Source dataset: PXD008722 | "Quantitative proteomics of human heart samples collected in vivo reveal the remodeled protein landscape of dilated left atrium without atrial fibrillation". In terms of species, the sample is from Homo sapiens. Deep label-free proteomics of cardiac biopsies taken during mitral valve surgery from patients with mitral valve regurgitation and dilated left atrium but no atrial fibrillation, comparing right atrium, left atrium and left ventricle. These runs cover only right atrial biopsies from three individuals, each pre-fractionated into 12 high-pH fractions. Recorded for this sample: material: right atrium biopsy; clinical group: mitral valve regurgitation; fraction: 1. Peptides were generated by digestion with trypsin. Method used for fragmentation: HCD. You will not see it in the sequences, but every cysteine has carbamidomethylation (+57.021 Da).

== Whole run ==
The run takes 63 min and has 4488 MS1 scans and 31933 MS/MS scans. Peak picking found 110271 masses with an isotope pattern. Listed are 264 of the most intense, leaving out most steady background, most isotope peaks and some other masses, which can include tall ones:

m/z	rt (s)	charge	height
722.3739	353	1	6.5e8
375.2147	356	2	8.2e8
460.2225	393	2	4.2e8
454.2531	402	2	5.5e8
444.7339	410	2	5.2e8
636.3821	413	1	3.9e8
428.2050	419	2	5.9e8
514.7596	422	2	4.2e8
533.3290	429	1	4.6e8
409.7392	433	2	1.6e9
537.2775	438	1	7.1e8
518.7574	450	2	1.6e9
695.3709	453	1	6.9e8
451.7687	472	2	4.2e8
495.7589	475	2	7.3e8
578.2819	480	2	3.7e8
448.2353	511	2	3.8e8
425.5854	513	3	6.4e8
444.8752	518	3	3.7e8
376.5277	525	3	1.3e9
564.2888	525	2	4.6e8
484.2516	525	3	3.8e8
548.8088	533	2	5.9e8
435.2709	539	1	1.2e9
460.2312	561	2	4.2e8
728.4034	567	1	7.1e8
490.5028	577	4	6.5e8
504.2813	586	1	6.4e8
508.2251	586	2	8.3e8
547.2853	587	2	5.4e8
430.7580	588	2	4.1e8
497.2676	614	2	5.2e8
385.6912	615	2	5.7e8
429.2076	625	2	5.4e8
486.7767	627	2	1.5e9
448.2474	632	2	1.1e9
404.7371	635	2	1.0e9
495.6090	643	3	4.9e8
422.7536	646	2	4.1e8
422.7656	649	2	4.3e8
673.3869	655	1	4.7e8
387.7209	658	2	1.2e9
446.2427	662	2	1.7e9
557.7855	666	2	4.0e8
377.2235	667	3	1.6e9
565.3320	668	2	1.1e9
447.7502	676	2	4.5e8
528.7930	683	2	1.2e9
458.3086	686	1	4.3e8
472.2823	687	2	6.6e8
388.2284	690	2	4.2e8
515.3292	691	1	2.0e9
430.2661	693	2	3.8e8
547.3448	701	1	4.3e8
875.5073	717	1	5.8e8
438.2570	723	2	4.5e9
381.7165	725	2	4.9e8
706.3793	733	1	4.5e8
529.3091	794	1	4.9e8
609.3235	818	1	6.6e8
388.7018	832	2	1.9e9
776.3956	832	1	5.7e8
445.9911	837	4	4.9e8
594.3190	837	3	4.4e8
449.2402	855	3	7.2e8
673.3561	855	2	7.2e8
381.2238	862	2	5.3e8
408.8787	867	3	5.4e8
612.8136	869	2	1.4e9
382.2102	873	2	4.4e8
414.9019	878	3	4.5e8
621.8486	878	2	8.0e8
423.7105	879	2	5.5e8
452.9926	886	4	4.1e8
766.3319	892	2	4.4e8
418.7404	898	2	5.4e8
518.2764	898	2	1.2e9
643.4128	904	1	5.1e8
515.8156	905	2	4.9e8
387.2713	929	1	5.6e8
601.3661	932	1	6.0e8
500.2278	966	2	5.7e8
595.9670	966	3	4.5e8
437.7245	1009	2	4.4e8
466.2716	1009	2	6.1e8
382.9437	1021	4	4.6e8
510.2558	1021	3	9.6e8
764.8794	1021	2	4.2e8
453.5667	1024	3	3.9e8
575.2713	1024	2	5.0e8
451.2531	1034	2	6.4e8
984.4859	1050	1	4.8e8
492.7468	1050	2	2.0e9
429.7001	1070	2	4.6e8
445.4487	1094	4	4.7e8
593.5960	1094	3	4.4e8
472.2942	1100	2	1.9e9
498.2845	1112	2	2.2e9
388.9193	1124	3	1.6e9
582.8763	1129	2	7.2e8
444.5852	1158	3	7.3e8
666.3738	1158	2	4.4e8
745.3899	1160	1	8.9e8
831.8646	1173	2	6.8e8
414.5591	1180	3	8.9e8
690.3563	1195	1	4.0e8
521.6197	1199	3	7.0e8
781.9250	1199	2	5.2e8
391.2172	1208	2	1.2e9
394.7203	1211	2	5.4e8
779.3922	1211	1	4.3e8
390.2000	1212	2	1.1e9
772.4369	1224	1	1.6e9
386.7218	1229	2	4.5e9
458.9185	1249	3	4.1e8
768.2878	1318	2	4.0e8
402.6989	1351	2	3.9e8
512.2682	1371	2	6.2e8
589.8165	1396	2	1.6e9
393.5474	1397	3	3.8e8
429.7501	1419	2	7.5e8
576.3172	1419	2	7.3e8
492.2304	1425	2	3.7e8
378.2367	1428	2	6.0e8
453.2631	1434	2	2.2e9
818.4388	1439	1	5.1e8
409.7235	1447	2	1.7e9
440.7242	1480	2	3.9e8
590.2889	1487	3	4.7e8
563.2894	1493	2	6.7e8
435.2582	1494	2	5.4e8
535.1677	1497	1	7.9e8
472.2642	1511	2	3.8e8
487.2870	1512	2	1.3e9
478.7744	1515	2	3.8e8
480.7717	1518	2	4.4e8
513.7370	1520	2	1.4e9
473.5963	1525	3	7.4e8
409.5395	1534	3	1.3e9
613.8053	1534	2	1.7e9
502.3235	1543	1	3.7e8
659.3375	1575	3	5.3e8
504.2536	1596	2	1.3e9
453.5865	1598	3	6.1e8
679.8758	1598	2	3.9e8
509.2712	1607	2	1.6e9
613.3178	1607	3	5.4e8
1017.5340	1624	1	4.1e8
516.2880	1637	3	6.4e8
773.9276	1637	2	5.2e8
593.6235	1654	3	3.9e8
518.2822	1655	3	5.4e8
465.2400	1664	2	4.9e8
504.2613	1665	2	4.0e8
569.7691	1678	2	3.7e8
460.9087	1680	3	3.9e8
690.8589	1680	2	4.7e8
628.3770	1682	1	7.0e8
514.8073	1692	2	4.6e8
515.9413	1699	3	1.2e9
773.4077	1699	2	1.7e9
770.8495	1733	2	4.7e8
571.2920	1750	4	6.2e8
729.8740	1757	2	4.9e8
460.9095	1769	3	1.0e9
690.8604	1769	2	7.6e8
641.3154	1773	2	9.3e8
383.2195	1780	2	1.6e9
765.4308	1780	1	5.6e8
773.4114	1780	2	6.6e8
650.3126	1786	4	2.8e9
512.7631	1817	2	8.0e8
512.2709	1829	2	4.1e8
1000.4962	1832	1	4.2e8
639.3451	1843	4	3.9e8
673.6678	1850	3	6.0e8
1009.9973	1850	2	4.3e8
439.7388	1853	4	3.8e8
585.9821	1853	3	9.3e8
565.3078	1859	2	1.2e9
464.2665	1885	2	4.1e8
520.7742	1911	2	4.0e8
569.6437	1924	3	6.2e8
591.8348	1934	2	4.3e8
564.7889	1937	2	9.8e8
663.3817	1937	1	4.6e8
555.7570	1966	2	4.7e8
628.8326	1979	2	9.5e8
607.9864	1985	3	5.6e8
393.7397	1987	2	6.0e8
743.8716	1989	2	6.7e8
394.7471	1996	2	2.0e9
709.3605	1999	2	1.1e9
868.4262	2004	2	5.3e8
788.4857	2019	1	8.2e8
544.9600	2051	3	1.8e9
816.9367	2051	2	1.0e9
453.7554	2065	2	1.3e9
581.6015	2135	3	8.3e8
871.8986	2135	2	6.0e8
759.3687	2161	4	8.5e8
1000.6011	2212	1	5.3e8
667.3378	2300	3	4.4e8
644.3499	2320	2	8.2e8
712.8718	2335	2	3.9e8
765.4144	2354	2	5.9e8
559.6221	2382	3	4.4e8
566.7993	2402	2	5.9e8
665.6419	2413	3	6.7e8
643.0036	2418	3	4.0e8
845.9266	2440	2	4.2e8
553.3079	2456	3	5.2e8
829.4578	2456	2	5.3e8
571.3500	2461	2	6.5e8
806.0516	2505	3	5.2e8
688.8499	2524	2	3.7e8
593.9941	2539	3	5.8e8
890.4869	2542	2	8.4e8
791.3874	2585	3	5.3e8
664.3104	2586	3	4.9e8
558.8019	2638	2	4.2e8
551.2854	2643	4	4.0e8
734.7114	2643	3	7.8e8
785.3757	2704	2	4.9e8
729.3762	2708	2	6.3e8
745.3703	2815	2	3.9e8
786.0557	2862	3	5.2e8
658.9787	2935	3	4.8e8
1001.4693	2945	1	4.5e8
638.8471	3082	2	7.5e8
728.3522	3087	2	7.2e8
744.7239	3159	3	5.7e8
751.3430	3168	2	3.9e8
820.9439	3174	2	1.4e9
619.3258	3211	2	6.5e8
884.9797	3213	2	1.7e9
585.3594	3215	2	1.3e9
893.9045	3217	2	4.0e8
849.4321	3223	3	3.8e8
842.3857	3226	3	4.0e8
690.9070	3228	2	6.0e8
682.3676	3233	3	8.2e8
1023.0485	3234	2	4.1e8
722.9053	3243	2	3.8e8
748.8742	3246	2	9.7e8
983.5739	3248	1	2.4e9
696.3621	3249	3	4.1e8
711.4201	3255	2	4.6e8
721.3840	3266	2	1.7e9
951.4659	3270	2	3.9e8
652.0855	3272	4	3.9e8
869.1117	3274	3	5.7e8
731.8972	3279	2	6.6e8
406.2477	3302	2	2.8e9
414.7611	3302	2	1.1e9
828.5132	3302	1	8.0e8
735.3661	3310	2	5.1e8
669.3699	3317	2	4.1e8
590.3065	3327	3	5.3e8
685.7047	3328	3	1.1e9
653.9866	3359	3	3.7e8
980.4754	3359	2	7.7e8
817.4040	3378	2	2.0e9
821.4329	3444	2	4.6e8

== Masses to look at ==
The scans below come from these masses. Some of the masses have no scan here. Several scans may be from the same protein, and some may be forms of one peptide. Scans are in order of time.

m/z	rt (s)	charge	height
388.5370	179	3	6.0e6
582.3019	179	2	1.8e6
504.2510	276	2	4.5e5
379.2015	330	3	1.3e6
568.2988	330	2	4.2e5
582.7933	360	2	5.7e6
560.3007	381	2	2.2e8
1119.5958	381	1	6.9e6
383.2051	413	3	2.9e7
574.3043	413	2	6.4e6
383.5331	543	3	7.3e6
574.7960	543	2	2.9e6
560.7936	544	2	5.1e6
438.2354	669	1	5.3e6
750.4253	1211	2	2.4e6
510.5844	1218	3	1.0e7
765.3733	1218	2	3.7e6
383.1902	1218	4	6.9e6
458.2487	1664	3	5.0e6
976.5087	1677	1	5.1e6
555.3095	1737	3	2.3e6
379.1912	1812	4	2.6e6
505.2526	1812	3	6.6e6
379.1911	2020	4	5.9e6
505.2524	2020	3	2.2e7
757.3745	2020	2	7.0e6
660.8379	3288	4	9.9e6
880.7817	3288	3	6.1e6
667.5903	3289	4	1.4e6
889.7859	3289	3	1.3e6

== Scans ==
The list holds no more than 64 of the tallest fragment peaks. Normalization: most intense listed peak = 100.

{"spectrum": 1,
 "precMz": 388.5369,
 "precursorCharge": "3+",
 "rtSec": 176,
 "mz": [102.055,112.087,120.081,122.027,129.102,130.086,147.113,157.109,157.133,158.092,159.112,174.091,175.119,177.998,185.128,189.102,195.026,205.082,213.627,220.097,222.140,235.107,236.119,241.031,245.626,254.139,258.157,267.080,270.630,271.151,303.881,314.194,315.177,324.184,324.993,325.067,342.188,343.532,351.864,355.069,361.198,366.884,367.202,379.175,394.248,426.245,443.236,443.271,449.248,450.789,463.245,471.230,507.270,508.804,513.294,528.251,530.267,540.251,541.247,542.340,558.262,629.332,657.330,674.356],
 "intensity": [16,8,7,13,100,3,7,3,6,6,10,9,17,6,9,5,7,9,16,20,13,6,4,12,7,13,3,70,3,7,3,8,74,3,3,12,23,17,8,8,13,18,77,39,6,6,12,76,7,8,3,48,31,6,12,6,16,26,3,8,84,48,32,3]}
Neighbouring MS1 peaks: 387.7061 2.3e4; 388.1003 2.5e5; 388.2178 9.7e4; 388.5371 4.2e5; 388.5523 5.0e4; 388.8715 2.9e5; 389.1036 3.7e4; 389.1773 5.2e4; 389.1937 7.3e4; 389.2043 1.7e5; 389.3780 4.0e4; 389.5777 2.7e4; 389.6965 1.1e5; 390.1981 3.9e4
First choice: RNAESVKGM[Oxidation]R - 0.99
Labelled peaks:
ion	m/z
immonium E	102.055
immonium R-NH3	112.087
y1-H2O	157.109
y1-NH3	158.092
y1	175.119
y4-CH4SO++	222.140
b4++	236.119
y4-NH3++	245.626
y4++	254.139
y2-CH4SO	258.157
b5-H2O++	270.630
b2	271.151
a3	314.194
y3-CH4SO	315.177
b3	342.188
p-CH4SO+++	367.202
y3	379.175
a4	443.236
y4-CH4SO	443.271
b4	471.230
y4	507.270
a5	530.267
b5-H2O	540.251
y5-CH4SO	542.340
b5	558.262
a6	629.332
b6	657.330

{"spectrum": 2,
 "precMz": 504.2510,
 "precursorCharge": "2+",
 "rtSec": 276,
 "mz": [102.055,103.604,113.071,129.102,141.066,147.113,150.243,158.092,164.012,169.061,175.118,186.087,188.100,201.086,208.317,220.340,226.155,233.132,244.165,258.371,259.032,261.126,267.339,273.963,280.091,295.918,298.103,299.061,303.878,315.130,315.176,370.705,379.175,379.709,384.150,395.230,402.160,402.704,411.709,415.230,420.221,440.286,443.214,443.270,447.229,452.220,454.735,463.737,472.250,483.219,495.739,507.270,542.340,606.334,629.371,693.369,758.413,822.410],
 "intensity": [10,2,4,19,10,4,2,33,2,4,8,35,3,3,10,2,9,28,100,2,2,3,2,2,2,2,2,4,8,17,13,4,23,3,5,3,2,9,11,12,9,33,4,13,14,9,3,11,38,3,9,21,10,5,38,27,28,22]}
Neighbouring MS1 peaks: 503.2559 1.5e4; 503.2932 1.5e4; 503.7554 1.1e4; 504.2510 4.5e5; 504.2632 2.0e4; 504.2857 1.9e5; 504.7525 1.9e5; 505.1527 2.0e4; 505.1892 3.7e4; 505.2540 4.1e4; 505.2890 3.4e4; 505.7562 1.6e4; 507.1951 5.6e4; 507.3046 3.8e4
Relative to scan 1, this peptide measures about 156.10 Da lighter. The peaks in common include that scan's y1, y3 and y4. Shifted by that mass: scan 1's b3 to 186.087 (b2 here), b4 to 315.130 (b3 here), b5 to 402.160 (b4 here).
First choice: NAESVKGM[Oxidation]R - 0.99
Labelled peaks:
ion	m/z
immonium E	102.055
a2	158.092
b2-NH3	169.061
y1	175.118
b2	186.087
b3-NH3	298.103
b3	315.130
y3-CH4SO	315.176
y3	379.175
y7-CH4SO++	379.709
b4-H2O	384.150
b4	402.160
y7-H2O++	402.704
y7++	411.709
y8-CH4SO++	415.230
y4-CH4SO	443.270
y8++	447.229
p-CH4SO++	472.250
b5-H2O	483.219
p-NH3++	495.739
y4	507.270
y5-CH4SO	542.340
y5	606.334
y6-CH4SO	629.371
y6	693.369
y7-CH4SO	758.413
y7	822.410

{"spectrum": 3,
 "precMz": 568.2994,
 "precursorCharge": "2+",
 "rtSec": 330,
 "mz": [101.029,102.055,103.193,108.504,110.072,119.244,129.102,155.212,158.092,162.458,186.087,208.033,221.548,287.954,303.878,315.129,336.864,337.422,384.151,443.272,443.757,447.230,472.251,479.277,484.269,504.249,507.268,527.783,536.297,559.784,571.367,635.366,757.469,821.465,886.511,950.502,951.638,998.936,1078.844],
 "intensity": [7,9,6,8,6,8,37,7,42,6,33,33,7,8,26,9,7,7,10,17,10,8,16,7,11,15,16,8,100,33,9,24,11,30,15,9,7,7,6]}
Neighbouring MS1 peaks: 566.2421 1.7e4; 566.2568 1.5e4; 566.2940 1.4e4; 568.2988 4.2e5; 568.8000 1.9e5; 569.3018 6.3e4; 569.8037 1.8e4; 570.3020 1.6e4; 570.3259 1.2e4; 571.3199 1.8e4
Compared with scan 2, this peptide measures about 128.10 Da heavier. Shared peaks include scan 2's b2 and b3. Shifted by that mass: that scan's y3 to 507.268 (y4 here), y4 to 635.366 (y5 here), y6 to 821.465 (y7 here), y7 to 950.502 (y8 here).
First choice: NAESVKGM[Oxidation]RK - 0.90
Labelled peaks:
ion	m/z
immonium E	102.055
y1-H2O	129.102
a2	158.092
b2	186.087
b3	315.129
b4-H2O	384.151
y4-CH4SO	443.272
y4	507.268
p-CH4SO++	536.297
p-NH3++	559.784
y5-CH4SO	571.367
y5	635.366
y7-CH4SO	757.469
y7	821.465
y8-CH4SO	886.511
y8	950.502

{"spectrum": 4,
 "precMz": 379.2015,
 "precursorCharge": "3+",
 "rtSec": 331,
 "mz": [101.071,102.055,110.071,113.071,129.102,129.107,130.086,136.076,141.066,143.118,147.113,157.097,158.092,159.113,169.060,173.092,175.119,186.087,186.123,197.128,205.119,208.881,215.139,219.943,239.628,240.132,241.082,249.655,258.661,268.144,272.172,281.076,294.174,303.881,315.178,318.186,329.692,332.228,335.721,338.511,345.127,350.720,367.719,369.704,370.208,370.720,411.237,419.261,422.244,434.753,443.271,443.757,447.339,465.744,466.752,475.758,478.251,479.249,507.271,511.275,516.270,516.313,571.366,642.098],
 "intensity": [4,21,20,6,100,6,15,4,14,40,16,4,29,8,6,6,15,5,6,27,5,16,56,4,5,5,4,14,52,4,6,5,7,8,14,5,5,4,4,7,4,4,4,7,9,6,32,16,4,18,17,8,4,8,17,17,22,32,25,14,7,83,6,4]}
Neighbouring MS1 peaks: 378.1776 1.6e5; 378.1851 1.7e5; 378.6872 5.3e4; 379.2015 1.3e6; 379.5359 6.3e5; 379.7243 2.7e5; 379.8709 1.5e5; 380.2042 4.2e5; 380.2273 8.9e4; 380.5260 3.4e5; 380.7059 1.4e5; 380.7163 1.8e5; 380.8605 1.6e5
Against scan 2, the neutral mass is about 128.10 Da heavier. Recurring here: that scan's b2. Moved by the same mass, divided by the ion's charge: that scan's y3 to 507.271 (y4 here), y7++ to 475.758 (y8++ here), y8++ to 511.275 (y9++ here).
First choice: NAESVKGM[Oxidation]RK - 0.99
Labelled peaks:
ion	m/z
immonium E	102.055
y1-H2O	129.102
y1-NH3	130.086
y1	147.113
a2	158.092
b2-NH3	169.060
b2	186.087
y5++	318.186
y6-CH4SO++	335.721
y6++	367.719
y7++	411.237
y4-CH4SO	443.271
y8-CH4SO++	443.757
y8-H2O++	466.752
y8++	475.758
y4	507.271
y9++	511.275
y5-CH4SO	571.366

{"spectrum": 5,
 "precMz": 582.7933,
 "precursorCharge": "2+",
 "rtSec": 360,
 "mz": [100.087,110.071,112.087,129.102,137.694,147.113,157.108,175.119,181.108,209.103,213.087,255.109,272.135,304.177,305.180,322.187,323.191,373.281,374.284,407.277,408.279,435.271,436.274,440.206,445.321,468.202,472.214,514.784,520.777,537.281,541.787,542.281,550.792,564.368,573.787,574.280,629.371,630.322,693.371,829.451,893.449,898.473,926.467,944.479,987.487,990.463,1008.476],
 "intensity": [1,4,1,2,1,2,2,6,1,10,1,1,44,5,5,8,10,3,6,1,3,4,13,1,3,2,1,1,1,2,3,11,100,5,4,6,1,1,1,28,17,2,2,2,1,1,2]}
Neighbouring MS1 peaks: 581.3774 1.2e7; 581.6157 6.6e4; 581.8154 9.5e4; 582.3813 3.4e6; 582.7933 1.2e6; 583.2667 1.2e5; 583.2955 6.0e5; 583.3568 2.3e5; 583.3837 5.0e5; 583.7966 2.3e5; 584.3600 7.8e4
Compared with scan 1, the neutral mass is about 0.98 Da heavier. Recurring here: scan 1's y1. Moved by the same mass: that scan's b2 to 272.135, b4 to 472.214.
First choice: RN[Deamidated]AESVKGM[Oxidation]R - 0.65
Labelled peaks:
ion	m/z
immonium R-NH3	112.087
y1-H2O	157.108
y1	175.119
b2-NH3	255.109
b2	272.135
b4	472.214
p-CH4SO++	550.792
p-H2O++	573.787
p-NH3++	574.280
y6-CH4SO	629.371
y6	693.371
y8-CH4SO	829.451
y8	893.449
b9-CH4SO	926.467
y9-CH4SO	944.479
b9	990.463
y9	1008.476

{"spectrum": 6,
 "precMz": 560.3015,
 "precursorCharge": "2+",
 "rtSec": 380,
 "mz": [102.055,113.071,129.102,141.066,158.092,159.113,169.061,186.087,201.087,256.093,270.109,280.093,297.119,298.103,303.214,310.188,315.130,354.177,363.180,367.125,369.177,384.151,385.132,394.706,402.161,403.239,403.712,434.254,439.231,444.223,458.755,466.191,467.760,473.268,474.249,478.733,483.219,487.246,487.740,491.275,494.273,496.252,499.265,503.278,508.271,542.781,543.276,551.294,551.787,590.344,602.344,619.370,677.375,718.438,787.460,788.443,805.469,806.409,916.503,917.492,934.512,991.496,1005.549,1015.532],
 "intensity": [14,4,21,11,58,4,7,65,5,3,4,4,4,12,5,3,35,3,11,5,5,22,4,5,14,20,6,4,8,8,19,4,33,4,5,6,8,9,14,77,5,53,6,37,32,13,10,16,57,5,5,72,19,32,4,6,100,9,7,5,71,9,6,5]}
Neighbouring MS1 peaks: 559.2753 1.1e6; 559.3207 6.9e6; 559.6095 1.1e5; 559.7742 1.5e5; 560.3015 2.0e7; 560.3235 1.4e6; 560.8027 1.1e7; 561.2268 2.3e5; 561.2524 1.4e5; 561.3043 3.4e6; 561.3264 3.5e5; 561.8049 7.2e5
Against scan 4, the neutral mass is about 15.99 Da lighter. The peaks in common include that scan's b2. Shifted by that mass, divided by the ion's charge: scan 4's y4 to 491.275, y5++ to 310.188, y7++ to 403.239, y8++ to 467.760, y9++ to 503.278.
First choice: NAESVKGMRK - 0.99
Labelled peaks:
ion	m/z
immonium E	102.055
y1-H2O	129.102
a2	158.092
b2-NH3	169.061
b2	186.087
int AE	201.087
b3-H2O	297.119
b3-NH3	298.103
y2	303.214
y5++	310.188
b3	315.130
b4-H2O	384.151
b4-NH3	385.132
b4	402.161
y7++	403.239
y3	434.254
y8-H2O++	458.755
y8++	467.760
y4-H2O	473.268
y4-NH3	474.249
b9-NH3++	478.733
b5-H2O	483.219
b9++	487.246
y4	491.275
y9-H2O++	494.273
y9++	503.278
p-H2O++	551.294
p-NH3++	551.787
y5-NH3	602.344
y5	619.370
y6	718.438
y7-H2O	787.460
y7-NH3	788.443
y7	805.469
y8-H2O	916.503
y8-NH3	917.492
y8	934.512
y9	1005.549

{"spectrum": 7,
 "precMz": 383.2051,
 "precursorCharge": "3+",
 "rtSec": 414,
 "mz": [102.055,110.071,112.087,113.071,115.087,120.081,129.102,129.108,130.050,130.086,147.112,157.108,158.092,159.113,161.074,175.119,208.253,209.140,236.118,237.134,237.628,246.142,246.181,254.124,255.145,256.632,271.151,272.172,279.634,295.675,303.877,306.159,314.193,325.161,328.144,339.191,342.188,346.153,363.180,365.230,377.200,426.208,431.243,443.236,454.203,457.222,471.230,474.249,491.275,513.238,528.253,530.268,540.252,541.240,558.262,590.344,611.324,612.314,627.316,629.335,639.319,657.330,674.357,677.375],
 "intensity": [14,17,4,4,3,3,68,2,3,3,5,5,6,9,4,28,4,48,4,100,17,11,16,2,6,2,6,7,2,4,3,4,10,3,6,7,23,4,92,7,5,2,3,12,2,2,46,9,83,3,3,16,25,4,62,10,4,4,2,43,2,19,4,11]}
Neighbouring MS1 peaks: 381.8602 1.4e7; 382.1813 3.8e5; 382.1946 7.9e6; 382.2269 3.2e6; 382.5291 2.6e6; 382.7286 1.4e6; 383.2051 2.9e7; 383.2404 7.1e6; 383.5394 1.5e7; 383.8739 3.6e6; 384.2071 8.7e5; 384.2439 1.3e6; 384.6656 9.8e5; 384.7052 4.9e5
Compared with scan 1, the neutral mass is about 16.00 Da lighter. The peaks in common include that scan's b2, b3, b4, b4++, b5, b6 and y1. Shifted by that mass, divided by the ion's charge: scan 1's y3 to 363.180, y4 to 491.275, y4++ to 246.142.
First choice: RNAESVKGMR - 0.99
Labelled peaks:
ion	m/z
immonium E	102.055
immonium R-NH3	112.087
y1-H2O	157.108
y1-NH3	158.092
y1	175.119
b4++	236.118
y4-NH3++	237.628
y4++	246.142
b2-NH3	254.124
b2	271.151
b5++	279.634
y5++	295.675
y2	306.159
a3	314.193
b3-NH3	325.161
y6++	339.191
b3	342.188
y3-NH3	346.153
y3	363.180
p-H2O+++	377.200
a4	443.236
b4-NH3	454.203
b4	471.230
y4-NH3	474.249
y4	491.275
a5	530.268
b5-H2O	540.252
b5-NH3	541.240
b5	558.262
y5	590.344
a6	629.335
b6-H2O	639.319
b6	657.330
y6	677.375

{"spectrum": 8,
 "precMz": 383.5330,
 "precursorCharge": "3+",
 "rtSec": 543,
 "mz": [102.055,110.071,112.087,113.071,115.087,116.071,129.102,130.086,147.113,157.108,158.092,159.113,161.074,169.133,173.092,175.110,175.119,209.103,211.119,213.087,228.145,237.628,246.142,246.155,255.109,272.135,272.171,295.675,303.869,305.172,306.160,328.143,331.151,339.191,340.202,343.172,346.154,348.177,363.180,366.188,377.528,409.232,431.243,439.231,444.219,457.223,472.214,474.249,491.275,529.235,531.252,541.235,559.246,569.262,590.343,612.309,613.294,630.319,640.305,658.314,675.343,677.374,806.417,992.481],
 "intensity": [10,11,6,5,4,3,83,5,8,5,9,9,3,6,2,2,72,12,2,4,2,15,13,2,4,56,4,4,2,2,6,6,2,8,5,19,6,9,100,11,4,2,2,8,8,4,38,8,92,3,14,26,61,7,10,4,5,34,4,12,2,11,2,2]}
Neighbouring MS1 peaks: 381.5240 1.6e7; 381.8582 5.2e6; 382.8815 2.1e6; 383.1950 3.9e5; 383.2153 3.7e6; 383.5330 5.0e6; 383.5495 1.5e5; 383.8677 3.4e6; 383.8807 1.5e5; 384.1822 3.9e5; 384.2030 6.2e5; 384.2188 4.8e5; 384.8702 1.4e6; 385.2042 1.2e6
Relative to scan 7, the neutral mass is about 0.98 Da heavier. The peaks in common include that scan's y2, y3, y4, y4++, y5, y5++, y6 and y6++. Moved by the same mass: scan 7's b2 to 272.135, b3 to 343.172, b4 to 472.214, b5 to 559.246, b6 to 658.314.
First choice: RN[Deamidated]AESVKGMR - 0.99
Labelled peaks:
ion	m/z
immonium E	102.055
immonium R-NH3	112.087
y1-H2O	157.108
y1-NH3	158.092
y1	175.119
y4-NH3++	237.628
y4++	246.142
b2-NH3	255.109
b2	272.135
y5++	295.675
y2	306.160
y6++	339.191
b3	343.172
y3-NH3	346.154
y3	363.180
p-H2O+++	377.528
y8++	439.231
a4	444.219
b4	472.214
y4-NH3	474.249
y4	491.275
a5	531.252
b5-H2O	541.235
b5	559.246
y5	590.343
a6	630.319
b6-H2O	640.305
b6	658.314
y6	677.374
y7	806.417
y9	992.481

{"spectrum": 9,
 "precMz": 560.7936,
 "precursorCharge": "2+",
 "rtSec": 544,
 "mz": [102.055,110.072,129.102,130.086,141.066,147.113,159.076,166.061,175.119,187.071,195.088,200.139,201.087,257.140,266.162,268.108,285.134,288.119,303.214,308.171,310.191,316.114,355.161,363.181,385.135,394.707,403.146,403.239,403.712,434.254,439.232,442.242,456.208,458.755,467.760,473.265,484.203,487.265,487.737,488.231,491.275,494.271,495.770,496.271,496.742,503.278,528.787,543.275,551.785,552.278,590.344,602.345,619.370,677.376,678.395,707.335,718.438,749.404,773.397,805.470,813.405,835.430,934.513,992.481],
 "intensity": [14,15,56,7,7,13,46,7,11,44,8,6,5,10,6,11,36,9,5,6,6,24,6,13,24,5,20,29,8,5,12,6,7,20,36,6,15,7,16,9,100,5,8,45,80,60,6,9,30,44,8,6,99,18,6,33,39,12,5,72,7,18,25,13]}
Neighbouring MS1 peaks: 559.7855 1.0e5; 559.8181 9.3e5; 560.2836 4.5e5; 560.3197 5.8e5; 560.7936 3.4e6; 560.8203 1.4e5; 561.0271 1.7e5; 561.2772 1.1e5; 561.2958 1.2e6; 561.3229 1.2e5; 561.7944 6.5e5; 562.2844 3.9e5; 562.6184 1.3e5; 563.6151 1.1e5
Relative to scan 6, this peptide measures about 0.98 Da heavier. The peaks in common include that scan's y5, y5++, y6, y7, y7++, y8, y8++ and y9++. Shifted by that mass, divided by the ion's charge: scan 6's b2 to 187.071, b3 to 316.114, b4 to 403.146, b9++ to 487.737.
First choice: N[Deamidated]AESVKGMRK - 0.99
Labelled peaks:
ion	m/z
immonium E	102.055
y1-H2O	129.102
y1-NH3	130.086
y1	147.113
a2	159.076
b2	187.071
int AE	201.087
a3	288.119
y2	303.214
y5++	310.191
b3	316.114
b4-H2O	385.135
b4	403.146
y7++	403.239
y3	434.254
y8-H2O++	458.755
y8++	467.760
y4-H2O	473.265
b5-H2O	484.203
b9++	487.737
y4	491.275
y9-H2O++	494.271
y9++	503.278
p-H2O++	551.785
p-NH3++	552.278
y5-NH3	602.345
y5	619.370
y6	718.438
y7	805.470
y8	934.513

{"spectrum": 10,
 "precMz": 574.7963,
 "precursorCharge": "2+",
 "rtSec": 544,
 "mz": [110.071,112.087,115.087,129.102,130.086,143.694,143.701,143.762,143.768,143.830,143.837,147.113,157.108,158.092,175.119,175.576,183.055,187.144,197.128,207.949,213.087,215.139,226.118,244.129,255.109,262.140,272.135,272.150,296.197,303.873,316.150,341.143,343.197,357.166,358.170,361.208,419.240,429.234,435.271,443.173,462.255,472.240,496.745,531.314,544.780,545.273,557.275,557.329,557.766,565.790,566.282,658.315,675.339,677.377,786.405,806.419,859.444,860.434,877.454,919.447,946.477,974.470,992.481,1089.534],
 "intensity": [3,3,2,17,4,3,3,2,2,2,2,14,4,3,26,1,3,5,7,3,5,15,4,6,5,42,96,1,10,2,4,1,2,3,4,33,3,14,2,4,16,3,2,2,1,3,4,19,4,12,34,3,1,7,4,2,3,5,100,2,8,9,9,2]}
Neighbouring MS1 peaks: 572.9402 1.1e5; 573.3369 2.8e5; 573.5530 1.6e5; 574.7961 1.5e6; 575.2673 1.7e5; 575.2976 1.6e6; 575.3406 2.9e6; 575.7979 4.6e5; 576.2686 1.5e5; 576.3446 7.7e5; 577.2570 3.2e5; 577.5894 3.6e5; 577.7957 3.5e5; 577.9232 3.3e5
The same neutral mass as scan 8, in a different charge state and at about the same time. Recurring here: that scan's b2, b6, y1, y6, y7 and y9.
First choice: RN[Deamidated]AESVKGMR - 0.99
Labelled peaks:
ion	m/z
immonium R-NH3	112.087
y1-H2O	157.108
y1-NH3	158.092
y1	175.119
b2-NH3	255.109
b2	272.135
int ESV	316.150
y9++	496.745
p-H2O++	565.790
p-NH3++	566.282
b6	658.315
y6	677.377
b7	786.405
y7	806.419
y8-H2O	859.444
y8-NH3	860.434
y8	877.454
a9	946.477
b9	974.470
y9	992.481

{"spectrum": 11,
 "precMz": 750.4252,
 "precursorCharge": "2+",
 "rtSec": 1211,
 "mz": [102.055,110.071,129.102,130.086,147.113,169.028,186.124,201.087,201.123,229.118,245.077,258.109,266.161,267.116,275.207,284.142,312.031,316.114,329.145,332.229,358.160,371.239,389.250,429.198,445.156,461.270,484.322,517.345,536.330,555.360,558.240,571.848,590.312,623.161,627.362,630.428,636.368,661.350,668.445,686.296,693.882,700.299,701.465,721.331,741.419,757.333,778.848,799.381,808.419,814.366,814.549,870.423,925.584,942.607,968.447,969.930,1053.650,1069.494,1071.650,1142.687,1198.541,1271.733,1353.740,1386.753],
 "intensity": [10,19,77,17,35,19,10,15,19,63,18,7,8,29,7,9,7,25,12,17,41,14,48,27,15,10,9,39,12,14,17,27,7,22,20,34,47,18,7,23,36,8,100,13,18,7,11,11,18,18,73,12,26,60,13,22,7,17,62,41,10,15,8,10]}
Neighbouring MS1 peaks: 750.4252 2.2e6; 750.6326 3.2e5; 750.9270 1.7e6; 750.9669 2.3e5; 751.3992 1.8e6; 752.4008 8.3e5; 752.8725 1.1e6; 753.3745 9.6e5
First choice: LDEAEQLALKGGKK - 0.50 or LDEAEQIALKGGKK - 0.50
Mass alone cannot separate the I and L versions.
Labelled peaks, taking the likeliest candidate:
ion	m/z
immonium E	102.055
y1-H2O	129.102
y1-NH3	130.086
y1	147.113
int KG	186.124
int EA	201.087
a2	201.123
b2	229.118
int DE	245.077
int EQ	258.109
y2	275.207
int DEA	316.114
int AEQ	329.145
y3	332.229
b3	358.160
y4-H2O	371.239
y4	389.250
b4	429.198
int DEAE	445.156
y5	517.345
y10++	536.330
b5	558.240
y11++	571.848
y12-H2O++	627.362
y6	630.428
y12++	636.368
b6	686.296
y13++	693.882
y7	701.465
p-H2O++	741.419
b7	799.381
y8	814.549
b8	870.423
y9-NH3	925.584
y9	942.607
y10	1071.650
y11	1142.687
y12	1271.733
b13	1353.740
y13	1386.753

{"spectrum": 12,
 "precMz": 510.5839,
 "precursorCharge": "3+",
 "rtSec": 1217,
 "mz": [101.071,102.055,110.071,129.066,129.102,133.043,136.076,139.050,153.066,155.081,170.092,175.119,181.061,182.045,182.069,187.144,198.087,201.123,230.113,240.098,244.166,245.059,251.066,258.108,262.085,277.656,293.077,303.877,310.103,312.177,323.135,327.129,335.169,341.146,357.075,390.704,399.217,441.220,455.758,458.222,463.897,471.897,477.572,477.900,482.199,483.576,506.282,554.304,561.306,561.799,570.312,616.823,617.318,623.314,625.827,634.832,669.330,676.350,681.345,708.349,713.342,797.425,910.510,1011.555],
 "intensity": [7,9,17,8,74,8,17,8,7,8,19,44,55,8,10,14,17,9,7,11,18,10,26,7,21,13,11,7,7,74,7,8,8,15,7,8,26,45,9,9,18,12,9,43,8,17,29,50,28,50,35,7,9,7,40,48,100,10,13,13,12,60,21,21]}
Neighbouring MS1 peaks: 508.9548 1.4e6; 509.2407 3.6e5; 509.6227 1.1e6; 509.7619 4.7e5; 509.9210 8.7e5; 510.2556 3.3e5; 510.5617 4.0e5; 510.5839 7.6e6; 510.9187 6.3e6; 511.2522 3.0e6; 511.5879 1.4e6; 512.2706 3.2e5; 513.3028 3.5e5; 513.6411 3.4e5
First choice: NM[Oxidation]EQTIKDLQ[Deamidated]HR - 0.99
Labelled peaks:
ion	m/z
immonium Q	101.071
immonium E	102.055
immonium H	110.071
y1	175.119
b2-CH4SO	198.087
int QT	230.113
int EQ-H2O	240.098
b2-NH3	245.059
int EQ	258.108
b2	262.085
y4++	277.656
y2	312.177
b3-CH4SO	327.129
y5++	335.169
y6-NH3++	390.704
y6++	399.217
y3	441.220
y7++	455.758
y8++	506.282
y4	554.304
y9-H2O++	561.306
y9-NH3++	561.799
y9++	570.312
y10-H2O++	625.827
y10++	634.832
y5	669.330
y11-CH4SO++	676.350
y11++	708.349
y6	797.425
y7	910.510
y8	1011.555

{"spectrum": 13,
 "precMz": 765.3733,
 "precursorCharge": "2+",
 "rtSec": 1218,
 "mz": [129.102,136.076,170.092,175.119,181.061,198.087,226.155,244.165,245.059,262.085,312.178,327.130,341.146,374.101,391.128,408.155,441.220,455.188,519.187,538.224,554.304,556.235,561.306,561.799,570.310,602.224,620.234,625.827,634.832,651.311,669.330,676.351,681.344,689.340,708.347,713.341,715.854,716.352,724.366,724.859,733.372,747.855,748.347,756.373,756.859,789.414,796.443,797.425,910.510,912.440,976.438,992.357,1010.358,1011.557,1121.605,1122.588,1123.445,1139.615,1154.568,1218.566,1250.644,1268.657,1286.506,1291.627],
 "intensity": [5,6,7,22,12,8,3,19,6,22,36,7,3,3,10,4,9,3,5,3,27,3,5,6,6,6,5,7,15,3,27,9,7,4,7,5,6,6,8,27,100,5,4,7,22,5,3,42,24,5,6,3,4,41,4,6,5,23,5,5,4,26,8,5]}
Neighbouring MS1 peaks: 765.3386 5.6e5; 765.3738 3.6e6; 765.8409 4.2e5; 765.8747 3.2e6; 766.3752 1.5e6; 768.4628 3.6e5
Same neutral mass as scan 12, at another charge and at about the same time. The peaks in common include that scan's y4, y5, y6, y7, y8, y9++, y10++ and y11++.
First choice: NM[Oxidation]EQTIKDLQ[Deamidated]HR - 0.99
Labelled peaks:
ion	m/z
y1	175.119
b2-CH4SO	198.087
b2-NH3	245.059
b2	262.085
y2	312.178
b3-CH4SO	327.130
b3-NH3	374.101
b3	391.128
y3	441.220
b4-CH4SO	455.188
b4	519.187
y4	554.304
b5-CH4SO	556.235
y9-H2O++	561.306
y9-NH3++	561.799
y9++	570.310
b5-H2O	602.224
b5	620.234
y10-H2O++	625.827
y10++	634.832
y5	669.330
y11-CH4SO++	676.351
y11++	708.347
p-CH4SO++	733.372
p-H2O++	756.373
p-NH3++	756.859
y6	797.425
y7	910.510
b8-CH4SO	912.440
b8	976.438
y8	1011.557
y9-H2O	1121.605
y9-NH3	1122.588
y9	1139.615
b10-CH4SO	1154.568
b10	1218.566
y10-H2O	1250.644
y10	1268.657
b11-CH4SO	1291.627

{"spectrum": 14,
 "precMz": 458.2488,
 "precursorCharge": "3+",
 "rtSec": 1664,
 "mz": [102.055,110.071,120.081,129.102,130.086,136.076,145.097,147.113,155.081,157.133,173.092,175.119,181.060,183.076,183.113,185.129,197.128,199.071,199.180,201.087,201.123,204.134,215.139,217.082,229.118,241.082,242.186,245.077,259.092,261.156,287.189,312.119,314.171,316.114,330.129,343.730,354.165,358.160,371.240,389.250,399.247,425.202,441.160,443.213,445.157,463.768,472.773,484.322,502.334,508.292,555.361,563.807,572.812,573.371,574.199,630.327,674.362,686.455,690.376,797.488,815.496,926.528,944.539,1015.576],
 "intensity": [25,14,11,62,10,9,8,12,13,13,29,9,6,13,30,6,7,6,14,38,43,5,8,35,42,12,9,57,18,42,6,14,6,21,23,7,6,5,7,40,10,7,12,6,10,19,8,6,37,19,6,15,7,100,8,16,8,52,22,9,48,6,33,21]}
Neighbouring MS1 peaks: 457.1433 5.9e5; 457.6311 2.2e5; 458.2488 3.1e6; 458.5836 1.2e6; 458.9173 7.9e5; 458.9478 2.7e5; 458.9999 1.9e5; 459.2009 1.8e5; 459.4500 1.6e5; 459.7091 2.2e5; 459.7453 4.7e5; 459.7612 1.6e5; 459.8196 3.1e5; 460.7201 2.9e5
First choice: LDEAEQ[Deamidated]LALKGGK - 0.50 or LDEAEQ[Deamidated]IALKGGK - 0.50
Mass alone cannot separate the I and L versions.
Labelled peaks, taking the likeliest candidate:
ion	m/z
immonium E	102.055
y1-H2O	129.102
y1-NH3	130.086
y1	147.113
int LA-CO	157.133
int EA-CO	173.092
int EA-H2O	183.076
int LA	185.129
int EA	201.087
a2	201.123
y2	204.134
int DE-CO	217.082
b2	229.118
int EQ[Deamidated]-H2O	241.082
int LK	242.186
int DE	245.077
int EQ[Deamidated]	259.092
y3	261.156
y6++	287.189
int EAE-H2O	312.119
int Q[Deamidated]LA	314.171
int DEA	316.114
int EAE	330.129
y7++	343.730
b3	358.160
y4-H2O	371.240
y4	389.250
int AEQ[Deamidated]L	443.213
int DEAE	445.157
y9-H2O++	463.768
y9++	472.773
y5	502.334
y10++	508.292
y11-H2O++	563.807
y11++	572.812
y6	573.371
y12++	630.327
y7	686.455
y8	815.496
y9-H2O	926.528
y9	944.539
y10	1015.576

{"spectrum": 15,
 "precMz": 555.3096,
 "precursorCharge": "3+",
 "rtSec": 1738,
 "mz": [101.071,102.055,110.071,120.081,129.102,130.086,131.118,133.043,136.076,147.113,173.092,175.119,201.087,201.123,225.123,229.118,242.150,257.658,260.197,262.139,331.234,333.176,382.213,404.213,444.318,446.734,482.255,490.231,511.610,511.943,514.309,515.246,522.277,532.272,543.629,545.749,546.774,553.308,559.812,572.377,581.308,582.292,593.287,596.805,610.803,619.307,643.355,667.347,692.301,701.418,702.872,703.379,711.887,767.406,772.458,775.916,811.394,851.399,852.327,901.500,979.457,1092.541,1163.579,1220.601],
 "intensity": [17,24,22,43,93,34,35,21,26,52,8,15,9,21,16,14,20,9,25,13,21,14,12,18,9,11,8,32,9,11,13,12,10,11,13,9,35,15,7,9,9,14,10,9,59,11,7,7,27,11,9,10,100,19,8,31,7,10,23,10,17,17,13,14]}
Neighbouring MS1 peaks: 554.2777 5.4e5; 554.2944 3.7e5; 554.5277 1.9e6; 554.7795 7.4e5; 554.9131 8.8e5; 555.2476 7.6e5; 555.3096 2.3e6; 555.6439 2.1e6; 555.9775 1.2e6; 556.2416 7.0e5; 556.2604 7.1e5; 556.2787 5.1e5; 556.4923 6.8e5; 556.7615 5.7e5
First choice: LQHRLDEAEQLALK - 0.50 or LQHRLDEAEQIALK - 0.50
Mass alone cannot separate the I and L versions.
Labelled peaks, taking the likeliest candidate:
ion	m/z
immonium Q	101.071
immonium E	102.055
immonium H	110.071
y1-H2O	129.102
y1-NH3	130.086
y1	147.113
int EA-CO	173.092
int EA	201.087
int LD-CO	201.123
b2-NH3	225.123
int LD	229.118
b2	242.150
y2	260.197
y3	331.234
b6++	382.213
y4	444.318
b7++	446.734
b8++	482.255
int HRLD	522.277
b9++	546.774
y5	572.377
b10++	610.803
y11++	643.355
b11++	667.347
y6	701.418
y12-NH3++	703.379
y12++	711.887
y13-NH3++	767.406
y7	772.458
y13++	775.916
y8	901.500
b9	1092.541
b10	1220.601

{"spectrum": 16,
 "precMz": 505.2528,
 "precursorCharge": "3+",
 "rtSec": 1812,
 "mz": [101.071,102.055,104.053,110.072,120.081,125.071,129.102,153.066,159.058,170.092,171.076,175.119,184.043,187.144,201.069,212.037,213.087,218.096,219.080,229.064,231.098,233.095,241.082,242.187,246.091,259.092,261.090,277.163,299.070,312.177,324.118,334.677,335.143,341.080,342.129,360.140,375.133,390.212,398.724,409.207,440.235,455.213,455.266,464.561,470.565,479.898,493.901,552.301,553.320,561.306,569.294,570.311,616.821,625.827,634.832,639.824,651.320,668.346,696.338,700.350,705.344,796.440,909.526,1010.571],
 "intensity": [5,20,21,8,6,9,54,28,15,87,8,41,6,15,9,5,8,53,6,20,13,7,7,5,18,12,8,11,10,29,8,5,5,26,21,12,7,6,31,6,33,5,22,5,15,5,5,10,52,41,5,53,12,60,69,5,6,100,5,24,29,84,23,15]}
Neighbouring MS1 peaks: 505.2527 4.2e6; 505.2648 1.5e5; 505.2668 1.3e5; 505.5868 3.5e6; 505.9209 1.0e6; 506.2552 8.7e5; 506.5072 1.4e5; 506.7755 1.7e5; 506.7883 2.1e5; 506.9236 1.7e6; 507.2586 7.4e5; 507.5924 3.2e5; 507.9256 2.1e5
Relative to scan 12, the neutral mass is about 15.99 Da lighter. Shared peaks include that scan's y1, y2, y9++ and y10++. Moved by the same mass, divided by the ion's charge: scan 12's b2 to 246.091, y11++ to 700.350.
First choice: NMEQ[Deamidated]TIKDLQHR - 0.99
Labelled peaks:
ion	m/z
immonium Q	101.071
immonium E	102.055
immonium M	104.053
immonium H	110.072
y1	175.119
int Q[Deamidated]T-H2O	213.087
a2	218.096
b2-NH3	229.064
int Q[Deamidated]T	231.098
int ME-CO	233.095
int EQ[Deamidated]-H2O	241.082
int IK	242.187
b2	246.091
int EQ[Deamidated]	259.092
int ME	261.090
y4++	277.163
y2	312.177
y5++	334.677
int EQ[Deamidated]T-H2O	342.129
int EQ[Deamidated]T	360.140
b3	375.133
y6-NH3++	390.212
y6++	398.724
y3	440.235
y7++	455.266
y4	553.320
y9-H2O++	561.306
y9++	570.311
y10-H2O++	625.827
y10++	634.832
y5-NH3	651.320
y5	668.346
y11++	700.350
y6	796.440
y7	909.526
y8	1010.571

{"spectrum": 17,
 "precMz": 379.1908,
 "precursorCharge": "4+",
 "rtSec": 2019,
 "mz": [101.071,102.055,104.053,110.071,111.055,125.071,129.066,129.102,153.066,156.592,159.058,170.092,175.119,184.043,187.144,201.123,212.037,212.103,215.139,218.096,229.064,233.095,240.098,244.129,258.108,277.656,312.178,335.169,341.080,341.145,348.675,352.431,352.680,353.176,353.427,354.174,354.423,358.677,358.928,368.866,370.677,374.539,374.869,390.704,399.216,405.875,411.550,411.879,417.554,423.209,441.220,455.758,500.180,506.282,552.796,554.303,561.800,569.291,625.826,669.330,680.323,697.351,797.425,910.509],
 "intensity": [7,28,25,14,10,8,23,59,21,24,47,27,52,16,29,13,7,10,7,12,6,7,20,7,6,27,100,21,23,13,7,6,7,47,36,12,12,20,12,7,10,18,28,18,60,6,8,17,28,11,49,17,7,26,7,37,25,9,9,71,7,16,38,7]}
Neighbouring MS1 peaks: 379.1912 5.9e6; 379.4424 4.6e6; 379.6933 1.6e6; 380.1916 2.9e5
Against scan 12, the neutral mass is about 16.00 Da lighter. Shared peaks include scan 12's y4++, y5, y5++, y6, y6++, y7, y7++ and y8++.
First choice: NMEQTIKDLQ[Deamidated]HR - 0.99
Labelled peaks:
ion	m/z
immonium Q	101.071
immonium E	102.055
immonium M	104.053
immonium H	110.071
y2++	156.592
y1	175.119
int TI-CO	187.144
int TI	215.139
a2	218.096
b2-NH3	229.064
int EQ-H2O	240.098
int KD	244.129
int EQ	258.108
y4++	277.656
y2	312.178
y5++	335.169
y6-NH3++	390.704
y6++	399.216
b7++	423.209
y3	441.220
y7++	455.758
y8++	506.282
y4	554.303
y9-NH3++	561.800
y10-H2O++	625.826
y5	669.330
y6	797.425
y7	910.509

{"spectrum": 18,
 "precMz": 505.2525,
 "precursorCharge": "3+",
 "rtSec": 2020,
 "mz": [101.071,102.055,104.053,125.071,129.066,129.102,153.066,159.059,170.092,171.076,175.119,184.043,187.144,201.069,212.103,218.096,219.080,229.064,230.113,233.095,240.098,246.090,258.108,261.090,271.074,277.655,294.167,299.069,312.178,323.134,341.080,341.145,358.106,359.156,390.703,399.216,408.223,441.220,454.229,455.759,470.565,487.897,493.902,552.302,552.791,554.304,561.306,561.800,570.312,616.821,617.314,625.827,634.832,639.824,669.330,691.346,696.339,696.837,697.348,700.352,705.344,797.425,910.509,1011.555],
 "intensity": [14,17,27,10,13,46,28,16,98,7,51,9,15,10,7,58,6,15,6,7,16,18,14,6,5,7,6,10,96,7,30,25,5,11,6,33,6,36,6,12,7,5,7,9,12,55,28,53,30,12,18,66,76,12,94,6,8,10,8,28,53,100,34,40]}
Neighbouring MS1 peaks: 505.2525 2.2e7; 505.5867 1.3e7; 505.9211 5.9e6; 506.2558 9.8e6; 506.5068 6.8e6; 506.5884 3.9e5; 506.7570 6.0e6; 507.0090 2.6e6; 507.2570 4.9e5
Same precursor as scan 16, but 3 min later. A modification may sit on another residue here, which would move the fragments between the two sites. The peaks in common include scan 16's b2, y1, y2, y9++, y10++ and y11++.
First choice: NMEQTIKDLQ[Deamidated]HR - 0.99
Labelled peaks:
ion	m/z
immonium Q	101.071
immonium E	102.055
immonium M	104.053
y1	175.119
int QT-H2O	212.103
a2	218.096
b2-NH3	229.064
int QT	230.113
int ME-CO	233.095
int EQ-H2O	240.098
b2	246.090
int EQ	258.108
int ME	261.090
y4++	277.655
y2-H2O	294.167
y2	312.178
int EQT-H2O	341.145
b3-NH3	358.106
int EQT	359.156
y6-NH3++	390.703
y6++	399.216
y3	441.220
y7++	455.759
y4	554.304
y9-H2O++	561.306
y9-NH3++	561.800
y9++	570.312
y10-H2O++	625.827
y10++	634.832
y5	669.330
y11-H2O++	691.346
y11++	700.352
y6	797.425
y7	910.509
y8	1011.555

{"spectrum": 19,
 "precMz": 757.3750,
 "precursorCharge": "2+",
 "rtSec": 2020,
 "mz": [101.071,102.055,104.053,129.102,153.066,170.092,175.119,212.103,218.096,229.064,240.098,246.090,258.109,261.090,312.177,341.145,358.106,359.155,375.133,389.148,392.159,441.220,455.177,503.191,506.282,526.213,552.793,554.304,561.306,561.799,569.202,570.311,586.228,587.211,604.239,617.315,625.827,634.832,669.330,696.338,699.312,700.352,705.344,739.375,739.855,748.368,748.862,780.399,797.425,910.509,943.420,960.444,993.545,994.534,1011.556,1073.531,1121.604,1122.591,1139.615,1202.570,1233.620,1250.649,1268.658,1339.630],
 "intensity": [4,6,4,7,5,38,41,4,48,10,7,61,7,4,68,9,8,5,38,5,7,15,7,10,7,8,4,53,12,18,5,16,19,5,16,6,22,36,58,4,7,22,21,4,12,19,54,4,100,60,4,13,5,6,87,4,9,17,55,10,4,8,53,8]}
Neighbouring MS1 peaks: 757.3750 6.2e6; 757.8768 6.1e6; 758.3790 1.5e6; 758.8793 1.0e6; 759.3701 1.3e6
The same neutral mass as scan 18, at another charge and at about the same time. Recurring here: that scan's y4, y5, y6, y7, y8, y9++, y10++ and y11++.
First choice: NMEQTIKDLQ[Deamidated]HR - 0.99
Labelled peaks:
ion	m/z
immonium Q	101.071
immonium E	102.055
immonium M	104.053
y1	175.119
a2	218.096
b2-NH3	229.064
int EQ-H2O	240.098
b2	246.090
int EQ	258.109
int ME	261.090
y2	312.177
int EQT-H2O	341.145
b3-NH3	358.106
int EQT	359.155
b3	375.133
int MEQ	389.148
y3	441.220
b4	503.191
y8++	506.282
y4	554.304
y9-H2O++	561.306
y9-NH3++	561.799
y9++	570.311
b5-H2O	586.228
b5-NH3	587.211
b5	604.239
y10-H2O++	625.827
y10++	634.832
y5	669.330
b6-H2O	699.312
y11++	700.352
p-H2O++	748.368
p-NH3++	748.862
y6-NH3	780.399
y6	797.425
y7	910.509
b8-NH3	943.420
b8	960.444
y8-H2O	993.545
y8-NH3	994.534
y8	1011.556
b9	1073.531
y9-H2O	1121.604
y9-NH3	1122.591
y9	1139.615
b10	1202.570
y10-H2O	1250.649
y10	1268.658
b11	1339.630

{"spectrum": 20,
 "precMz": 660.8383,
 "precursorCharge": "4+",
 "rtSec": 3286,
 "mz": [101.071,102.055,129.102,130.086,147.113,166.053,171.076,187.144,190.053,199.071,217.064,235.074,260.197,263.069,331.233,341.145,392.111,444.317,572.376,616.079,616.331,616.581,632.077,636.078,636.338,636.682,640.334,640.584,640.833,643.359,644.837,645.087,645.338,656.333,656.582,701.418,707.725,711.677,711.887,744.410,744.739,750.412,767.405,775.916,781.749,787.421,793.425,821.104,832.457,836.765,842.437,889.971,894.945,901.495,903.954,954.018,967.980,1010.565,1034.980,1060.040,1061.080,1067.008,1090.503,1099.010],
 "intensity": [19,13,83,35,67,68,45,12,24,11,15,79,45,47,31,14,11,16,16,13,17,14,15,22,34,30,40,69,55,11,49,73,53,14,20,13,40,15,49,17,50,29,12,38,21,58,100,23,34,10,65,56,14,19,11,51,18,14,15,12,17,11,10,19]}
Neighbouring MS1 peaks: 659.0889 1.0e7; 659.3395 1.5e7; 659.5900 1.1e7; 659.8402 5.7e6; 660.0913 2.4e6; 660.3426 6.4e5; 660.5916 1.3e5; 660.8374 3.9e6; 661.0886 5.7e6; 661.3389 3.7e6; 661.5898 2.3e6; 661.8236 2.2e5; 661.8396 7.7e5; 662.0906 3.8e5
First choice: N[Deamidated]M[Oxidation]EQTIKDLQHRLDEAEQIALK - 0.98
Labelled peaks:
ion	m/z
immonium Q	101.071
immonium E	102.055
y1-H2O	129.102
y1-NH3	130.086
y1	147.113
b2-CH4SO	199.071
a2	235.074
y2	260.197
b2	263.069
y3	331.233
b3	392.111
y4	444.317
y5	572.376
y21++++	632.077
y11++	643.359
p-CH4SO++++	644.837
p-CH4SO++++ M+1	645.087
p-CH4SO++++ M+2	645.338
p-H2O++++	656.333
p-NH3++++	656.582
y6	701.418
y18+++	707.725
y12++	711.887
y19+++	750.412
y13-NH3++	767.405
y13++	775.916
y20+++	793.425
y14++	832.457
y21+++	842.437
y15++	889.971
y8	901.495
y16++	954.018
y17++	1010.565
b17++	1034.980
y18++	1061.080
b9	1090.503
b18++	1099.010

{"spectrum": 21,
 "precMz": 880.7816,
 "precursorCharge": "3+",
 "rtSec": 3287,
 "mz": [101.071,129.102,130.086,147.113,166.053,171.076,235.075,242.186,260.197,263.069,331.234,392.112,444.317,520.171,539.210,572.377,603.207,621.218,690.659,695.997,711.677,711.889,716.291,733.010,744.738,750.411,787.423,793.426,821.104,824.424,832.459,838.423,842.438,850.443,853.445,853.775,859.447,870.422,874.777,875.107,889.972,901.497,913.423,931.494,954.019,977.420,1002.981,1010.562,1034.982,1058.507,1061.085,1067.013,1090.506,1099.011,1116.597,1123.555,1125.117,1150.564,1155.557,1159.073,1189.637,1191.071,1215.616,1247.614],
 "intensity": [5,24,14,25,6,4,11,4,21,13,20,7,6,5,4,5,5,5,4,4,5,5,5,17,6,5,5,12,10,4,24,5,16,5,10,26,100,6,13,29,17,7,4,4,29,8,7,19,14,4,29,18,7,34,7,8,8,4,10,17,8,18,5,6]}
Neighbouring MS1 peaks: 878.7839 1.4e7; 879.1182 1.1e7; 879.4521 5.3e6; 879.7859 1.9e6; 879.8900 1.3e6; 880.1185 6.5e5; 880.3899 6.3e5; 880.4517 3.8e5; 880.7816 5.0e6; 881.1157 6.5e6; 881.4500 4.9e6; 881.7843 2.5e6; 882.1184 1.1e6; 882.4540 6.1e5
Same neutral mass as scan 20, at another charge and at about the same time. Shared peaks include that scan's y14++, y15++, y16++, y17++, y18++, y19+++, y20+++ and y21+++.
First choice: N[Deamidated]M[Oxidation]EQTIKDLQHRLDEAEQIALK - 0.99
Labelled peaks:
ion	m/z
immonium Q	101.071
y1-H2O	129.102
y1-NH3	130.086
y1	147.113
a2	235.075
y2-H2O	242.186
y2	260.197
b2	263.069
y3	331.234
b3	392.112
y4	444.317
b4	520.171
y5	572.377
b5-H2O	603.207
b5	621.218
y12++	711.889
b6-H2O	716.291
y19+++	750.411
y20+++	793.426
y14++	832.459
y21+++	842.438
p-CH4SO+++	859.447
b14++	870.422
p-H2O+++	874.777
p-NH3+++	875.107
y15++	889.972
y8	901.497
b8-CH4SO	913.423
y16++	954.019
b8	977.420
y17++	1010.562
b17++	1034.982
y18++	1061.085
b9	1090.506
b18++	1099.011
y19-NH3++	1116.597
y19++	1125.117
b19++	1155.557
y20++	1189.637
b20++	1191.071
b21++	1247.614

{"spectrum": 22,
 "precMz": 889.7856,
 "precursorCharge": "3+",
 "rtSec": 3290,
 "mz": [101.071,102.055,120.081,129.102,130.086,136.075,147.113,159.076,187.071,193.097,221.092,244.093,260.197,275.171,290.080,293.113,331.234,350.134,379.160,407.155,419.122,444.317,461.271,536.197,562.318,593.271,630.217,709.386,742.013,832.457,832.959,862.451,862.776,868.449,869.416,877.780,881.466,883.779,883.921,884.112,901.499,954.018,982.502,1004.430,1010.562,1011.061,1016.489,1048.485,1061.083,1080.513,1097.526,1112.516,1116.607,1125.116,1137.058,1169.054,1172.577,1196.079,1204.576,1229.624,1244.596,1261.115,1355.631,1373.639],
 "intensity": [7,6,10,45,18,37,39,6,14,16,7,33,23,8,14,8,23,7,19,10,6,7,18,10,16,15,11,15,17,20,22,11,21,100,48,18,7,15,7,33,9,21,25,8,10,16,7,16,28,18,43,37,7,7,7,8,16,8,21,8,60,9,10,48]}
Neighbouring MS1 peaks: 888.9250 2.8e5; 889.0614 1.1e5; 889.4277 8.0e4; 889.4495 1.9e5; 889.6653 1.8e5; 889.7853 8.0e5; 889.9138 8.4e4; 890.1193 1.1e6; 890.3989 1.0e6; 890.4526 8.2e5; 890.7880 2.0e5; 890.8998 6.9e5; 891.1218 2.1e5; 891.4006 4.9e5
Relative to scan 20, the neutral mass is about 27.01 Da heavier. Recurring here: scan 20's y2, y3, y4, y8, y14++, y16++, y17++ and y18++. Shifted by that mass, divided by the ion's charge: scan 20's b2 to 290.080, b3 to 419.122, b17++ to 1048.485, b18++ to 1112.516.
First choice: [Formyl]-NM[Oxidation]EQTIKDLQHRLDEAEQIALK - 0.85
Labelled peaks:
ion	m/z
immonium Q	101.071
immonium E	102.055
y1-H2O	129.102
y1-NH3	130.086
y1	147.113
y2	260.197
b2	290.080
y3	331.234
b3	419.122
y4	444.317
b5-H2O	630.217
y14++	832.457
y14++ M+1	832.959
p-CH4SO+++	868.449
y15-NH3++	881.466
p-H2O+++	883.779
b14++	883.921
p-NH3+++	884.112
y8	901.499
y16++	954.018
b8	1004.430
y17++	1010.562
y17++ M+1	1011.061
b17++	1048.485
y18++	1061.083
b18++	1112.516
y19-NH3++	1116.607
y19++	1125.116
b19++	1169.054
b20++	1204.576
b21++	1261.115

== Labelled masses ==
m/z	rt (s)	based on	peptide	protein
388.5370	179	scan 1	RNAESVKGM[Oxidation]R	MYH6 (or a close relative)
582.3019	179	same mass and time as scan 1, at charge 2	RNAESVKGM[Oxidation]R	MYH6 (or a close relative)
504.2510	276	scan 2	NAESVKGM[Oxidation]R	MYH6 (or a close relative)
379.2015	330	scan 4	NAESVKGM[Oxidation]RK	MYH6 (or a close relative)
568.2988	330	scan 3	NAESVKGM[Oxidation]RK	MYH6 (or a close relative)
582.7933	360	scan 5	RN[Deamidated]AESVKGM[Oxidation]R (uncertain)	MYH6 (or a close relative), if the peptide is right
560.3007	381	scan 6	NAESVKGMRK	MYH6 (or a close relative)
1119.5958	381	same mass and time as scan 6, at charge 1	NAESVKGMRK	MYH6 (or a close relative)
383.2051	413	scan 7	RNAESVKGMR	MYH6 (or a close relative)
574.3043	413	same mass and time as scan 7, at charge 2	RNAESVKGMR	MYH6 (or a close relative)
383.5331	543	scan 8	RN[Deamidated]AESVKGMR	MYH6 (or a close relative)
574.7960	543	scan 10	RN[Deamidated]AESVKGMR	MYH6 (or a close relative)
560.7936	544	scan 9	N[Deamidated]AESVKGMRK	MYH6 (or a close relative)
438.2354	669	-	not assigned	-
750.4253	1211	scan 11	LDEAEQLALKGGKK (I or L uncertain)	MYH6 (or a close relative)
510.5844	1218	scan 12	NM[Oxidation]EQTIKDLQ[Deamidated]HR	MYH6 (or a close relative)
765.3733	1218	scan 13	NM[Oxidation]EQTIKDLQ[Deamidated]HR	MYH6 (or a close relative)
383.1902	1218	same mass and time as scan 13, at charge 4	NM[Oxidation]EQTIKDLQ[Deamidated]HR	MYH6 (or a close relative)
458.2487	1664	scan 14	LDEAEQ[Deamidated]LALKGGK (I or L uncertain)	MYH6 (or a close relative)
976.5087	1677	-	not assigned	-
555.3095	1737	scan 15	LQHRLDEAEQLALK (I or L uncertain)	MYH6 (or a close relative)
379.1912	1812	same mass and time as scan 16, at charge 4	NMEQ[Deamidated]TIKDLQHR	MYH6 (or a close relative)
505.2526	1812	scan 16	NMEQ[Deamidated]TIKDLQHR	MYH6 (or a close relative)
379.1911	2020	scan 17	NMEQTIKDLQ[Deamidated]HR	MYH6 (or a close relative)
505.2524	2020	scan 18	NMEQTIKDLQ[Deamidated]HR	MYH6 (or a close relative)
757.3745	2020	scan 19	NMEQTIKDLQ[Deamidated]HR	MYH6 (or a close relative)
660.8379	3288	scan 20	N[Deamidated]M[Oxidation]EQTIKDLQHRLDEAEQIALK	MYH6 (or a close relative)
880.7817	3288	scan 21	N[Deamidated]M[Oxidation]EQTIKDLQHRLDEAEQIALK	MYH6 (or a close relative)
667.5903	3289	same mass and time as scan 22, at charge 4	[Formyl]-NM[Oxidation]EQTIKDLQHRLDEAEQIALK	MYH6 (or a close relative)
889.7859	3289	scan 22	[Formyl]-NM[Oxidation]EQTIKDLQHRLDEAEQIALK	MYH6 (or a close relative)

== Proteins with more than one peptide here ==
- Scans 1, 2, 3, 4, 6, 7, 8, 9, 10, 11, 12, 13, 14, 15, 16, 17, 18, 19, 20, 21 and 22: 8 peptides of Myosin-6 (MYH6, P13533). These scans cover residues 1787-1812 and 1834-1844 of its 1939 residues. Each could also come from a close relative. Scan 5 may belong here too.